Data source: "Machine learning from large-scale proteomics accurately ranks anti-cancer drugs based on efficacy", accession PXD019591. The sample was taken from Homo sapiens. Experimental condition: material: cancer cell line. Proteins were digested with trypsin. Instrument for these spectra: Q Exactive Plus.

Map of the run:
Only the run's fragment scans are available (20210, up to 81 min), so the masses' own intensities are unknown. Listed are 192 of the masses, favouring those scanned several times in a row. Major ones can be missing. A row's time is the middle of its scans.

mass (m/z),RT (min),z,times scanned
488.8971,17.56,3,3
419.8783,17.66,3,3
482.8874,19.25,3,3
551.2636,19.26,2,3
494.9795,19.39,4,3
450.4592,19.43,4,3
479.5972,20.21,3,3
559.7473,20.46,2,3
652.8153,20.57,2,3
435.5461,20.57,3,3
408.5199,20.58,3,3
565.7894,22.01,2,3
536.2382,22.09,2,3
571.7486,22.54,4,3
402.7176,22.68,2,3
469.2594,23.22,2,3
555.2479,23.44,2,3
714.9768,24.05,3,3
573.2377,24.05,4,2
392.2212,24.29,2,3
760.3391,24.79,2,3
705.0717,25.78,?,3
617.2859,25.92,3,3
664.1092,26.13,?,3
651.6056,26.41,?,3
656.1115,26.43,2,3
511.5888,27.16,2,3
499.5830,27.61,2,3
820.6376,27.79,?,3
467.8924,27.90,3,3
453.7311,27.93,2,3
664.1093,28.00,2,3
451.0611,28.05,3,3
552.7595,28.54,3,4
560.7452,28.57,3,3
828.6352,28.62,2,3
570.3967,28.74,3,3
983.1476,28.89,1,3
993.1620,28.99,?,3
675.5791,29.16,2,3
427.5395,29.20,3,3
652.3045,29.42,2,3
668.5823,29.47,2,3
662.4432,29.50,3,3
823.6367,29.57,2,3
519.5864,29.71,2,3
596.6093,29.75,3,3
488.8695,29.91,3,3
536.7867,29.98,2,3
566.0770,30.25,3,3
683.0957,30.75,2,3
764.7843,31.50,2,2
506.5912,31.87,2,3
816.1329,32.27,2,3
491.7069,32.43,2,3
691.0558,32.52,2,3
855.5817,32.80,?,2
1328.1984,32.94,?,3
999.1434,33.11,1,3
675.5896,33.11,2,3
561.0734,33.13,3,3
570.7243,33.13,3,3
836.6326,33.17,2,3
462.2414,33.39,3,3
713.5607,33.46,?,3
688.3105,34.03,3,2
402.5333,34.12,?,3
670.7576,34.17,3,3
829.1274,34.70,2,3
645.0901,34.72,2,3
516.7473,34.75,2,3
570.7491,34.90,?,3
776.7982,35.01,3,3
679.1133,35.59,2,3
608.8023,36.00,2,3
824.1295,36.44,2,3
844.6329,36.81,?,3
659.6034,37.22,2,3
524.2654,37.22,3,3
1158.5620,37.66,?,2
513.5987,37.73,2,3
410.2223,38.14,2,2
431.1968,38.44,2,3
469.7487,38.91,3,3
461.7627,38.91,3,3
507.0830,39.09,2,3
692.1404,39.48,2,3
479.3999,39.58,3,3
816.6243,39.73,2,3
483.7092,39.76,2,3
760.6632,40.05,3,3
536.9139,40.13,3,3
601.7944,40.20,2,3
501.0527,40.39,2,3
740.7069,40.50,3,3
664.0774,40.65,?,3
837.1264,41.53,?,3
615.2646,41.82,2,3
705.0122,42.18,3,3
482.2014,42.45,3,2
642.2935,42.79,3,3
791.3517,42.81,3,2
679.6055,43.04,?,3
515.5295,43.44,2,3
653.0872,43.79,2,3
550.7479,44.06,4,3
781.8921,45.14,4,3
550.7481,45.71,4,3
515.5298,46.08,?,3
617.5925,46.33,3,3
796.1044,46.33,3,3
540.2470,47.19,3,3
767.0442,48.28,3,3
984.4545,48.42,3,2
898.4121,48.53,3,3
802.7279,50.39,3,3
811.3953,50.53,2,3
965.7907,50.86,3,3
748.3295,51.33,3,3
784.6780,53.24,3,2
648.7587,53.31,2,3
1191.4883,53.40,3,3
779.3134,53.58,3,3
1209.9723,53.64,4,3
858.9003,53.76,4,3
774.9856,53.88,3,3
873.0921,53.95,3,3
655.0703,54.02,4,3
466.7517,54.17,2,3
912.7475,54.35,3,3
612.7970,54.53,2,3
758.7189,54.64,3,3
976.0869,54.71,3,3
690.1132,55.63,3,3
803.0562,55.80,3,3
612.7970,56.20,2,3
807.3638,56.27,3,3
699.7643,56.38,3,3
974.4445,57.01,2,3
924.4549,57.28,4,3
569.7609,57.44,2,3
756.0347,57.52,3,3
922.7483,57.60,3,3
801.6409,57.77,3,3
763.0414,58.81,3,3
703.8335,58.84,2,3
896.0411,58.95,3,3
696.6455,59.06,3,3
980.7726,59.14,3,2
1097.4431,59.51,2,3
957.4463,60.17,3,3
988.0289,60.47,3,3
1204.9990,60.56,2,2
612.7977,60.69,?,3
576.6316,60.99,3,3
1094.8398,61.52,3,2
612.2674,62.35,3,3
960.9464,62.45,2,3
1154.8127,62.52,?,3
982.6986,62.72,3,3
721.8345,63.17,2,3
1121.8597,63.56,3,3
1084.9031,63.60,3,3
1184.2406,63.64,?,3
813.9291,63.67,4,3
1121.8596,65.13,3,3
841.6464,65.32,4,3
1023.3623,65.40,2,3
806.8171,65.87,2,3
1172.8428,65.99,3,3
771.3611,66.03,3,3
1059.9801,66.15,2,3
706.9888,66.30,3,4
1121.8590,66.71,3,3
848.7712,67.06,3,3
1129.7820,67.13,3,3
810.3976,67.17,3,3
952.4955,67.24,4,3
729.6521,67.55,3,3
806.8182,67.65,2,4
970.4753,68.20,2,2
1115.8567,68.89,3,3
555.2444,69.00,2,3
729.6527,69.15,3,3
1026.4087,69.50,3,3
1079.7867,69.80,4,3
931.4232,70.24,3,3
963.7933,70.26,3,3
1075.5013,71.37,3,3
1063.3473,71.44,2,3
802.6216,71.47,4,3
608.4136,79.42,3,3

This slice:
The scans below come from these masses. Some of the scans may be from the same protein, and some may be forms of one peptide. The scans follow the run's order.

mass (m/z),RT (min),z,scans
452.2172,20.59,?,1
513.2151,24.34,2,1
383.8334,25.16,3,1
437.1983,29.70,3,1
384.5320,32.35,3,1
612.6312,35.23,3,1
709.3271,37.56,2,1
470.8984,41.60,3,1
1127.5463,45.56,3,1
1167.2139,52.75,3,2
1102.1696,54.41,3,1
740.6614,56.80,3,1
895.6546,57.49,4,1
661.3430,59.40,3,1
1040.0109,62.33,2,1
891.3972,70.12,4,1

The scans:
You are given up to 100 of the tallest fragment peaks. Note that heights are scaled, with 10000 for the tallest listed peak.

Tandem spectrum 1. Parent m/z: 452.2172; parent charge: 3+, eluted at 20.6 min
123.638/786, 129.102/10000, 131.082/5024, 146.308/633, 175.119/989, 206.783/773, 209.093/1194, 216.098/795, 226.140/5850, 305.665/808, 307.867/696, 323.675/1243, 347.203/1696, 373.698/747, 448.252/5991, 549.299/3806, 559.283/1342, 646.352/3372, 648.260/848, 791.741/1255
Labelled peaks: 175.119 = y1+ +R, 347.203 = y3+ +AT, 448.252 = y4+ +T, 549.299 = y5+ +T, 646.352 = y6+ +P, 216.098 = b2+ +TN
Candidates:
1) TNKPST[+79.9663]PTTATR - low, 50%
2) TNKPS[+79.9663]TPTTATR - low, 45%
3) T[+79.9663]NKPSTPTTATR - very low, 5%
These differ only in where the modification sits.
Protein: Spastin (SPAST, Q9UBP0)

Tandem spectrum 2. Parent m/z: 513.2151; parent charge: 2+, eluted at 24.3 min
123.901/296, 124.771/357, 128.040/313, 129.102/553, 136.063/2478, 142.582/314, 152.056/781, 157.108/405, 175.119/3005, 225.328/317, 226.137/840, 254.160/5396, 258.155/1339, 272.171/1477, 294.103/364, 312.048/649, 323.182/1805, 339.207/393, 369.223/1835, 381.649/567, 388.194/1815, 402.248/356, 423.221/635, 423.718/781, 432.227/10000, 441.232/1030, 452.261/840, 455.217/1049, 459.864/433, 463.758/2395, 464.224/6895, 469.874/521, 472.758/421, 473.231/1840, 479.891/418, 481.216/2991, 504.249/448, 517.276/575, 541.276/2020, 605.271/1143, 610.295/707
Labelled peaks: 175.119 = y1+ +R, 605.271 = y5+, 254.160 = b2+ +RP, 157.108 = y1-H2O+, 258.155 = y2-CH4SO+, 541.276 = y5-CH4SO+, 323.182 = b3-H3PO4+, 464.224 = parent-H3PO4++, 481.216 = parent-CH4SO++
Candidates:
1) RPS[+79.9663]PGEM[+15.9949]R - fairly high, 90%
Protein: Phostensin (PPP1R18, Q6NYC8)

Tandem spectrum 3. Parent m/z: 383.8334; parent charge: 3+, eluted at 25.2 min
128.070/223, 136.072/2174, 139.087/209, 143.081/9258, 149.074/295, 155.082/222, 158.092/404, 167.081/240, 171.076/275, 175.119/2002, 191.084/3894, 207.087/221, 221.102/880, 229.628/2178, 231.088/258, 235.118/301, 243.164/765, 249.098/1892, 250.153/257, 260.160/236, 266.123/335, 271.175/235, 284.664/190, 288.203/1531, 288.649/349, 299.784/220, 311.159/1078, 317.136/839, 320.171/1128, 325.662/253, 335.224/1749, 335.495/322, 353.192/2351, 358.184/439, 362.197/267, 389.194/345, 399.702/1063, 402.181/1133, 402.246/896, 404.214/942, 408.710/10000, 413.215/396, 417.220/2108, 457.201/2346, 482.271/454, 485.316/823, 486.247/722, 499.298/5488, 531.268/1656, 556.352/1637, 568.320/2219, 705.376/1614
Labelled peaks: 175.119 = y1+ +R, 288.203 = y2+ +L, 402.246 = y3+ +N, 499.298 = y4+ +P, 250.153 = y4++, 402.181 = y6++ +HS[+79.9663], 158.092 = y1-NH3+, 271.175 = y2-NH3+, 482.271 = y4-NH3+, 568.320 = y5-H3PO4+, 284.664 = y5-H3PO4++, 705.376 = y6-H3PO4+, 353.192 = y6-H3PO4++, 417.220 = y7-H3PO4++, 457.201 = y7-H2O++, 191.084 = a2+
Candidates:
1) SMQHS[+79.9663]PNLR - high, 99%
Protein: Nebulette (NEBL, O76041)

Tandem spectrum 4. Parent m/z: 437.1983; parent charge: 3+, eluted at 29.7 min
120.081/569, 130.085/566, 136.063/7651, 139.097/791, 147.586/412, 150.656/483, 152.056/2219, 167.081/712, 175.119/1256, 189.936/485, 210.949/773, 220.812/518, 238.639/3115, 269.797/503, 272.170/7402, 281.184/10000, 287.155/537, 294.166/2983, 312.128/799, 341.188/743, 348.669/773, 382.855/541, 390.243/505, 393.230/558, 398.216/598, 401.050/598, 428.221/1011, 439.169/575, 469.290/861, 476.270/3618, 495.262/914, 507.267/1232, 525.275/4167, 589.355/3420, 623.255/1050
Labelled peaks: 175.119 = y1+ +R, 272.170 = y2+ +P, 439.169 = y3+ +S[+79.9663], 623.255 = y5+ +PS, 312.128 = y5++, 294.166 = b2+ +RH, 147.586 = b2++, 393.230 = b3+ +V, 341.188 = y3-H3PO4+, 428.221 = y4-H3PO4+, 525.275 = y5-H3PO4+, 476.270 = b4-H3PO4+, 238.639 = b4-H3PO4++, 589.355 = b5-H3PO4+
Candidates:
1) RHVT[+79.9663]LPSS[+79.9663]PR - fairly high, 95%
Protein: E3 ubiquitin-protein ligase UBR4 (UBR4, Q5T4S7)

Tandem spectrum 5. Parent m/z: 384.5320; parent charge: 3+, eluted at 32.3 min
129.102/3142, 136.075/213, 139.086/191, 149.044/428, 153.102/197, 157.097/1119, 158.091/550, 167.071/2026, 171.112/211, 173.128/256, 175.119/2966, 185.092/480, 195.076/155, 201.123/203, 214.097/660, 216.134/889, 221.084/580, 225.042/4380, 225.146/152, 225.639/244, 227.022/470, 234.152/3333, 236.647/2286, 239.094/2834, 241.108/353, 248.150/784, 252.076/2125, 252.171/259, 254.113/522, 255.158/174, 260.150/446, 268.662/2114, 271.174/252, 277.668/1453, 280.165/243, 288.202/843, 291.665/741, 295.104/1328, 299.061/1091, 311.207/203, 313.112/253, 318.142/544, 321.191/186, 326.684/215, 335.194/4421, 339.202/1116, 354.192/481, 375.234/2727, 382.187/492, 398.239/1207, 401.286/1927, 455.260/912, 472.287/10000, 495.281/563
Labelled peaks: 175.119 = y1+ +R, 288.202 = y2+ +L, 375.234 = y3+ +S, 472.287 = y4+ +P, 236.647 = y4++, 280.165 = y5++ +S, 216.134 = b2+ +SK, 158.091 = y1-NH3+, 271.174 = y2-NH3+, 455.260 = y4-NH3+, 311.207 = b3-H2O+, 398.239 = b4-H3PO4+, 248.150 = b5-H3PO4++, 291.665 = b6-H3PO4++
Candidates:
1) SKLS[+79.9663]PSPSLR - fairly high, 95%
Protein: Zinc finger CCCH domain-containing protein 13 (ZC3H13, Q5T200)

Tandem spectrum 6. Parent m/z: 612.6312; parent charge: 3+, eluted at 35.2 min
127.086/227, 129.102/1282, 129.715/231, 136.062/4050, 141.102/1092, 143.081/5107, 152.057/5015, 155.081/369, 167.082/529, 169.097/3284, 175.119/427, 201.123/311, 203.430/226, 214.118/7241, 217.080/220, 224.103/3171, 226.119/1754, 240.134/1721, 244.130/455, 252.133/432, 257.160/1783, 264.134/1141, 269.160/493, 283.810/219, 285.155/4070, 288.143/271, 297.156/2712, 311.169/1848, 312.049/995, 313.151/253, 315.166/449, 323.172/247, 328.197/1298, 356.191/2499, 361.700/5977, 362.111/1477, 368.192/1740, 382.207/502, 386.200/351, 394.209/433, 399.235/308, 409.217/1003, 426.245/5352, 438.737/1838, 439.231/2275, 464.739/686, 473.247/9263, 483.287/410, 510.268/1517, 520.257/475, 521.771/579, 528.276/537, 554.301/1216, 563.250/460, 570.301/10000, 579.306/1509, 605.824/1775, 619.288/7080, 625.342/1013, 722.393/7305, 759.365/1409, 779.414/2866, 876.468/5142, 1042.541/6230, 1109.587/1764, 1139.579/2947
Labelled peaks: 175.119 = y1+ +R, 426.245 = y4+ +PGP, 554.301 = y5+ +Q, 625.342 = y6+ +A, 722.393 = y7+ +P, 361.700 = y7++, 779.414 = y8+ +G, 876.468 = y9+ +P, 438.737 = y9++, 619.288 = y12++ +PPS[+79.9663], 143.081 = b2+ +AA, 214.118 = b3+ +A, 285.155 = b4+ +A, 356.191 = b5+ +A, 528.276 = b7+ +AT, 473.247 = y10-H3PO4++, 1042.541 = y11-H3PO4+, 521.771 = y11-H3PO4++, 570.301 = y12-H3PO4++, 605.824 = y13-H3PO4++, 409.217 = b6-H2O+, 510.268 = b7-H2O+, 257.160 = a4+, 328.197 = a5+, 127.086 = internal-PG-CO, 141.102 = internal-AP-CO, 155.081 = internal-PG, 169.097 = internal-AP, 226.119 = internal-QP, 244.130 = internal-AAT, 252.133 = internal-PGP, 297.156 = internal-PAQ, 315.166 = internal-AAAT, 323.172 = internal-PGPA, 362.111 = internal-PPS[+79.9663], 394.209 = internal-PAQP
Candidates:
1) AAAAAATAPPS[+79.9663]PGPAQPGPR - high, 99%
Protein: Sterile alpha motif domain-containing protein 1 (SAMD1, Q6SPF0)

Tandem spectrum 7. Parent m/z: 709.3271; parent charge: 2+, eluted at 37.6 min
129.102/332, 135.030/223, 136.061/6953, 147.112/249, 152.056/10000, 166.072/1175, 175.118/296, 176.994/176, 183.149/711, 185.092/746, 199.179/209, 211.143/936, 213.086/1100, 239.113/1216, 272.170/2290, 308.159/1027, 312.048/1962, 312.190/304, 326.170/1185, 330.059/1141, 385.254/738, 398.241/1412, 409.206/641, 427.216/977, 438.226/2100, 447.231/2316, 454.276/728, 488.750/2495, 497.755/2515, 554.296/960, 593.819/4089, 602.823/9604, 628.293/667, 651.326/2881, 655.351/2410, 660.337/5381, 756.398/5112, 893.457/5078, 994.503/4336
Labelled peaks: 175.118 = y1+ +R, 272.170 = y2+ +P, 385.254 = y3+ +L, 213.086 = b2+ +DP, 326.170 = b3+ +L, 427.216 = b4+ +T, 454.276 = y4-H3PO4+, 655.351 = y6-H3PO4+, 756.398 = y7-H3PO4+, 893.457 = y8-H3PO4+, 447.231 = y8-H3PO4++, 994.503 = y9-H3PO4+, 497.755 = y9-H3PO4++, 554.296 = y10-H3PO4++, 602.823 = y11-H3PO4++, 308.159 = b3-H2O+, 409.206 = b4-H2O+, 185.092 = a2+, 660.337 = parent-H3PO4++, 183.149 = internal-PL-CO, 211.143 = internal-PL, 239.113 = internal-TH, 312.190 = internal-PLT
Candidates:
1) DPLTHTSNS[+79.9663]LPR - medium, 70%
2) DPLTHTS[+79.9663]NSLPR - very low, 25%
These differ only in where the modification sits.
Protein: Spastin (SPAST, Q9UBP0)

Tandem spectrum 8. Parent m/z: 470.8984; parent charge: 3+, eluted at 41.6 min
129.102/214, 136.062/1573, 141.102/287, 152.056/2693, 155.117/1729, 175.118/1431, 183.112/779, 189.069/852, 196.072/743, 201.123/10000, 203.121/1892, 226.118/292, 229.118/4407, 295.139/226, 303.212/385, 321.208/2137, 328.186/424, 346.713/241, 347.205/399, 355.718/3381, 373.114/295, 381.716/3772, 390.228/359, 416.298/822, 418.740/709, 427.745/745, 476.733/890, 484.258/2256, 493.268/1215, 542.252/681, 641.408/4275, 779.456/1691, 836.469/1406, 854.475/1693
Labelled peaks: 175.118 = y1+ +R, 303.212 = y2+ +K, 416.298 = y3+ +L, 641.408 = y5+ +PQ, 321.208 = y5++, 476.733 = y8++ +GSS[+79.9663], 542.252 = y9++ +M, 229.118 = b2+ +DL, 328.186 = b3+ +V, 355.718 = y6-H3PO4++, 854.475 = y8-H3PO4+, 427.745 = y8-H3PO4++, 493.268 = y9-H3PO4++, 201.123 = a2+, 189.069 = internal-MG, 226.118 = internal-PQ
Candidates:
1) DLVMGSS[+79.9663]PQLKR - fairly high, 95%
Protein: Ankyrin repeat domain-containing protein SOWAHC (SOWAHC, Q53LP3)

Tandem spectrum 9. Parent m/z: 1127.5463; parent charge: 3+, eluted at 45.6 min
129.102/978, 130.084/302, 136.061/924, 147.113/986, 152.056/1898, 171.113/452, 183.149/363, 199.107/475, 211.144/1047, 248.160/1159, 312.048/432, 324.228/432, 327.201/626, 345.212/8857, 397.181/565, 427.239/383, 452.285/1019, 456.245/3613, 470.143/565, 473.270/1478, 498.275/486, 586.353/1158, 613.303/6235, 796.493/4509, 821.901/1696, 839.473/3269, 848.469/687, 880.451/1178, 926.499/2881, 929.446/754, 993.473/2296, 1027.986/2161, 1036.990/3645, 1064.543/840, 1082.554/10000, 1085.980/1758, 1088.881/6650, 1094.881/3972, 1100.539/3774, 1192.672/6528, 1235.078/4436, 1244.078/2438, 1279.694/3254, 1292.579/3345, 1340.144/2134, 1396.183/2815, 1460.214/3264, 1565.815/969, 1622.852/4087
Labelled peaks: 147.113 = y1+ +K, 248.160 = y2+ +T, 345.212 = y3+ +P, 473.270 = y4+ +Q, 586.353 = y5+ +L, 796.493 = y7+ +PL, 1192.672 = y12+, 1279.694 = y13+ +S, 1565.815 = y16+ +GTQ, 1622.852 = y17+ +G, 880.451 = y18++ +H, 427.239 = b5+, 498.275 = b6+ +A, 613.303 = b7+ +D, 839.473 = b9+ +LL, 926.499 = b10+ +S, 129.102 = y1-H2O+, 130.084 = y1-NH3+, 327.201 = y3-H2O+, 456.245 = y4-NH3+, 1082.554 = b12-H3PO4+, 1085.980 = b22-H2O++, 1244.078 = b27-H3PO4++, 1094.881 = parent-H3PO4+++, 171.113 = internal-PT-CO, 183.149 = internal-PL-CO, 199.107 = internal-PT, 211.144 = internal-PL, 324.228 = internal-PLL, 397.181 = internal-PGGGQ, 452.285 = internal-QPLL
Candidates:
1) RGAAAADLLSSS[+79.9663]PESQHGGTQSPGGGQPLLQPTK - medium, 65%
2) RGAAAADLLSS[+79.9663]SPESQHGGTQSPGGGQPLLQPTK - very low, 20%
3) RGAAAADLLSSSPES[+79.9663]QHGGTQSPGGGQPLLQPTK - very low, 10%
These differ only in where the modification sits.
Protein: Tyrosine-protein phosphatase non-receptor type 23 (PTPN23, Q9H3S7)

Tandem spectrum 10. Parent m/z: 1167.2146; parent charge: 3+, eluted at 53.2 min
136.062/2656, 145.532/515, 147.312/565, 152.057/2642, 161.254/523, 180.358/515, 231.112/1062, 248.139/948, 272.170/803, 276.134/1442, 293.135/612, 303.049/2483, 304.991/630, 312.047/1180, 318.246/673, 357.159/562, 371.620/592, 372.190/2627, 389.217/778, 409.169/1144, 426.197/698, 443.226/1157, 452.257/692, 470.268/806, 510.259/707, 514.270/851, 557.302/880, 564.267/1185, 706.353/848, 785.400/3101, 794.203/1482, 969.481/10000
Labelled peaks: 272.170 = y2+ +PR, 470.268 = y4+ +PT, 557.302 = y5+ +S, 785.400 = y7+ +PM, 969.481 = y9+ +PS, 276.134 = b2+ +QF, 389.217 = b3+ +I, 452.257 = y4-H2O+, 372.190 = b3-NH3+, 443.226 = b4-NH3+, 514.270 = b5-NH3+, 248.139 = a2+
Candidates:
1) QFIAAQNLGPASGHGTPASS[+79.9663]PSSSSLPSPMSPTPR - very low, 15%
2) QFIAAQNLGPASGHGTPASSPSSS[+79.9663]SLPSPMSPTPR - very low, 10%
3) QFIAAQNLGPASGHGTPASSPSSSS[+79.9663]LPSPMSPTPR - very low, 10%
4) QFIAAQNLGPASGHGT[+79.9663]PASSPSSSSLPSPMSPTPR - very low, 5%
5) none of these - low, 60%
These differ only in where the modification sits.
Protein: Palladin (PALLD, Q8WX93), if the peptide is right

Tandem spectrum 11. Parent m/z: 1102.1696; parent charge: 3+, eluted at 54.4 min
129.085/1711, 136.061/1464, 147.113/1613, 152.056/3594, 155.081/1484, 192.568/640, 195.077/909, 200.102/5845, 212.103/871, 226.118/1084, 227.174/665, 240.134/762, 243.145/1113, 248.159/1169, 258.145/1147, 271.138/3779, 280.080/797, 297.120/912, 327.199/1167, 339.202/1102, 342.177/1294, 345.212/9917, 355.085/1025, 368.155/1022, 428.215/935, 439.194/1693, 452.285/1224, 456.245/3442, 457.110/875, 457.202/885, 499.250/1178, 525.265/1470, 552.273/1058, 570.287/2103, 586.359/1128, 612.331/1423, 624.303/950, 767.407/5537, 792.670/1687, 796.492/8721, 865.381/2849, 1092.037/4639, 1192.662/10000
Labelled peaks: 147.113 = y1+ +K, 248.159 = y2+ +T, 345.212 = y3+ +P, 586.359 = y5+ +LQ, 796.492 = y7+ +PL, 1192.662 = y12+, 200.102 = b3+ +GAA, 271.138 = b4+ +A, 342.177 = b5+ +A, 457.202 = b6+ +D, 570.287 = b7+ +L, 327.199 = y3-H2O+, 456.245 = y4-NH3+, 1092.037 = y22-H3PO4++, 439.194 = b6-H2O+, 552.273 = b7-H2O+, 243.145 = a4+, 155.081 = internal-PG, 212.103 = internal-PGG, 226.118 = internal-QP, 227.174 = internal-LL, 339.202 = internal-QPL, 452.285 = internal-QPLL
Candidates:
1) GAAAADLLSSS[+79.9663]PESQHGGTQS[+79.9663]PGGGQPLLQPTK - low, 40%
2) GAAAADLLS[+79.9663]SSPESQHGGTQS[+79.9663]PGGGQPLLQPTK - very low, 20%
3) GAAAADLLSS[+79.9663]SPESQHGGTQS[+79.9663]PGGGQPLLQPTK - very low, 10%
4) GAAAADLLSSS[+79.9663]PESQHGGT[+79.9663]QSPGGGQPLLQPTK - very low, 5%
5) none of these - very low, 25%
These differ only in where the modification sits.
Protein: Tyrosine-protein phosphatase non-receptor type 23 (PTPN23, Q9H3S7), if the peptide is right

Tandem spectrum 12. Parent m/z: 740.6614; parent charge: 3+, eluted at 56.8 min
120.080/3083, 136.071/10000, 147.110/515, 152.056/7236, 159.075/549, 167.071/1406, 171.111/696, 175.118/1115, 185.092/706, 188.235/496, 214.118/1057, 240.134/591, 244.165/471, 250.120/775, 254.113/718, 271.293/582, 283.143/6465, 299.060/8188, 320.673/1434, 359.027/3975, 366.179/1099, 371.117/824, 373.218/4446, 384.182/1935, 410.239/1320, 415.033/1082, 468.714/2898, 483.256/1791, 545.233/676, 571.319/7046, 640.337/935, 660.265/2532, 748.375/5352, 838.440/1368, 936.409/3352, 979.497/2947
Labelled peaks: 175.118 = y1+ +R, 373.218 = y3+ +PT, 571.319 = y5+ +PT, 936.409 = y8+ +PTS[+79.9663], 468.714 = y8++, 640.337 = y6-H3PO4+, 320.673 = y6-H3PO4++, 838.440 = y8-H3PO4+, 283.143 = a2+, 545.233 = internal-PSSC[+57.0215]L, 660.265 = internal-PSSC[+57.0215]LD, 120.080 = Imm-F
Candidates:
1) YFPSSC[+57.0215]LDLNSPTS[+79.9663]PTPTR - medium, 80%
2) none of these - very low, 20%
Protein: Cyclin-dependent kinase-like 5 (CDKL5, O76039), if the peptide is right

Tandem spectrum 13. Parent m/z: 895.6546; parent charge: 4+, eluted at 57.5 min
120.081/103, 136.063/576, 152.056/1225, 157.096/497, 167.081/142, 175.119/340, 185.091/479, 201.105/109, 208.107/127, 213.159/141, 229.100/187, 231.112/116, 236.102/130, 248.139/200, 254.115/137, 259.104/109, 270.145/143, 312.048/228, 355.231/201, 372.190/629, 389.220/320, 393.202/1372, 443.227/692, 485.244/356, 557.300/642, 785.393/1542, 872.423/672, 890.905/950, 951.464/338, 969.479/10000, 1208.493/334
Labelled peaks: no ion series assigned
Candidates: no reliable match

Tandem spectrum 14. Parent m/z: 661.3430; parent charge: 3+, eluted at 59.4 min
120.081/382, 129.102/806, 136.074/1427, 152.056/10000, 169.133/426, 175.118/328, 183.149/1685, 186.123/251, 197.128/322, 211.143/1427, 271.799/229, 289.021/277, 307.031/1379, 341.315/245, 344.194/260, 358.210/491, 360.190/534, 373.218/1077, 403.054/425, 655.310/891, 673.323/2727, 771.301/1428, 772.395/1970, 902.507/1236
Labelled peaks: 175.118 = y1+ +R, 373.218 = y3+ +PT, 771.301 = y7+, 186.123 = b2+ +GK, 902.507 = b8+, 673.323 = y7-H3PO4+, 772.395 = y8-H3PO4+, 344.194 = internal-FPV, 358.210 = internal-PIF, 360.190 = internal-PVY, 120.081 = Imm-F, 136.074 = Imm-Y
Candidates:
1) GKPIFPVYPLVGSSS[+79.9663]PTR - low, 60%
2) GKPIFPVYPLVGSS[+79.9663]SPTR - very low, 15%
3) GKPIFPVYPLVGS[+79.9663]SSPTR - very low, 10%
These differ only in where the modification sits.
Protein: Ankyrin repeat domain-containing protein SOWAHB (SOWAHB, A6NEL2)

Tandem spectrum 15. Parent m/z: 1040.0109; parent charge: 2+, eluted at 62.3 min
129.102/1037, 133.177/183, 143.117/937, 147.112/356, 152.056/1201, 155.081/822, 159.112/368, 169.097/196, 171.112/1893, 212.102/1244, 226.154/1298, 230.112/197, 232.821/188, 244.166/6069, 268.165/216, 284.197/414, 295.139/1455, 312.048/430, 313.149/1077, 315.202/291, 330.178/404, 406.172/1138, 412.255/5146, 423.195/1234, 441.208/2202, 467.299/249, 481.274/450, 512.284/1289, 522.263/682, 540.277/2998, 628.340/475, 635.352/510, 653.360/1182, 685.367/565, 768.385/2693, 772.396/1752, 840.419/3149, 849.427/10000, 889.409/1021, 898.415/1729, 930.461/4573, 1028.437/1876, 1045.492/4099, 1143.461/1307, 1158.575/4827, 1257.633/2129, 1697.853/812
Labelled peaks: 147.112 = y1+ +K, 244.166 = y2+ +P, 315.202 = y3+ +A, 412.255 = y4+ +P, 1028.437 = y10+, 1143.461 = y11+ +D, 898.415 = y18++, 171.112 = b2+ +GL, 284.197 = b3+ +L, 129.102 = y1-H2O+, 226.154 = y2-H2O+, 481.274 = y5-H3PO4+, 628.340 = y6-H3PO4+, 685.367 = y7-H3PO4+, 772.396 = y8-H3PO4+, 930.461 = y10-H3PO4+, 1045.492 = y11-H3PO4+, 1158.575 = y12-H3PO4+, 1257.633 = y13-H3PO4+, 1697.853 = y18-H3PO4+, 849.427 = y18-H3PO4++, 889.409 = y18-H2O++, 143.117 = a2+, 155.081 = internal-PG, 169.097 = internal-PA, 212.102 = internal-PGG, 230.112 = internal-TQ, 268.165 = internal-LPG, 313.149 = internal-PGGT, 441.208 = internal-PGGTQ, 540.277 = internal-PGGTQV
Candidates:
1) GLLPGGTQVLDGTSGFS[+79.9663]PAPK - high, 99%
Protein: Cyclin-L2 (CCNL2, Q96S94)

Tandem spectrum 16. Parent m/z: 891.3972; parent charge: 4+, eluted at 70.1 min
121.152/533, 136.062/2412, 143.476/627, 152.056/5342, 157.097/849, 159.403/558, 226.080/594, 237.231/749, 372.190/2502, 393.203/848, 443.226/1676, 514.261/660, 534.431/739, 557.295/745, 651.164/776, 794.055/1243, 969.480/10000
Labelled peaks: no ion series assigned
Candidates: no confident match

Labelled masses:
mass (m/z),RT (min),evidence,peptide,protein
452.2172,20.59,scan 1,TNKPST[+79.9663]PTTATR (site uncertain),SPAST
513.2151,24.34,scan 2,RPS[+79.9663]PGEM[+15.9949]R,PPP1R18
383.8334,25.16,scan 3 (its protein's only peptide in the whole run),SMQHS[+79.9663]PNLR,NEBL (rests on one peptide)
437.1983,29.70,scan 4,RHVT[+79.9663]LPSS[+79.9663]PR,UBR4
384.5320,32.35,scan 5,SKLS[+79.9663]PSPSLR,ZC3H13
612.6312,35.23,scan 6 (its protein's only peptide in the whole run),AAAAAATAPPS[+79.9663]PGPAQPGPR,SAMD1 (rests on one peptide)
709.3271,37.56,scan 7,DPLTHTSNS[+79.9663]LPR (site uncertain),SPAST
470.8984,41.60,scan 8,DLVMGSS[+79.9663]PQLKR,SOWAHC
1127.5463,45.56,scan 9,RGAAAADLLSSS[+79.9663]PESQHGGTQSPGGGQPLLQPTK (site uncertain),PTPN23
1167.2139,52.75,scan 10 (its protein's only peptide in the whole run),QFIAAQNLGPASGHGTPASS[+79.9663]PSSSSLPSPMSPTPR (only a guess),"PALLD, if the peptide is right (rests on one peptide)"
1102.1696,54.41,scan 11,GAAAADLLSSS[+79.9663]PESQHGGTQS[+79.9663]PGGGQPLLQPTK (only a guess),"PTPN23, if the peptide is right"
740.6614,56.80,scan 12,YFPSSC[+57.0215]LDLNSPTS[+79.9663]PTPTR (uncertain),"CDKL5, if the peptide is right"
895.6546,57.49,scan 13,unlabelled,-
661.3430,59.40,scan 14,GKPIFPVYPLVGSSS[+79.9663]PTR (site uncertain),SOWAHB
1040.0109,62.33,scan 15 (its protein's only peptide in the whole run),GLLPGGTQVLDGTSGFS[+79.9663]PAPK,CCNL2 (rests on one peptide)
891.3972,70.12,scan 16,unlabelled,-

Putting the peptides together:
- Scans 1 and 7: 2 peptides of Spastin (SPAST, Q9UBP0). These scans cover residues 237-248 and 298-309 of its 616 residues.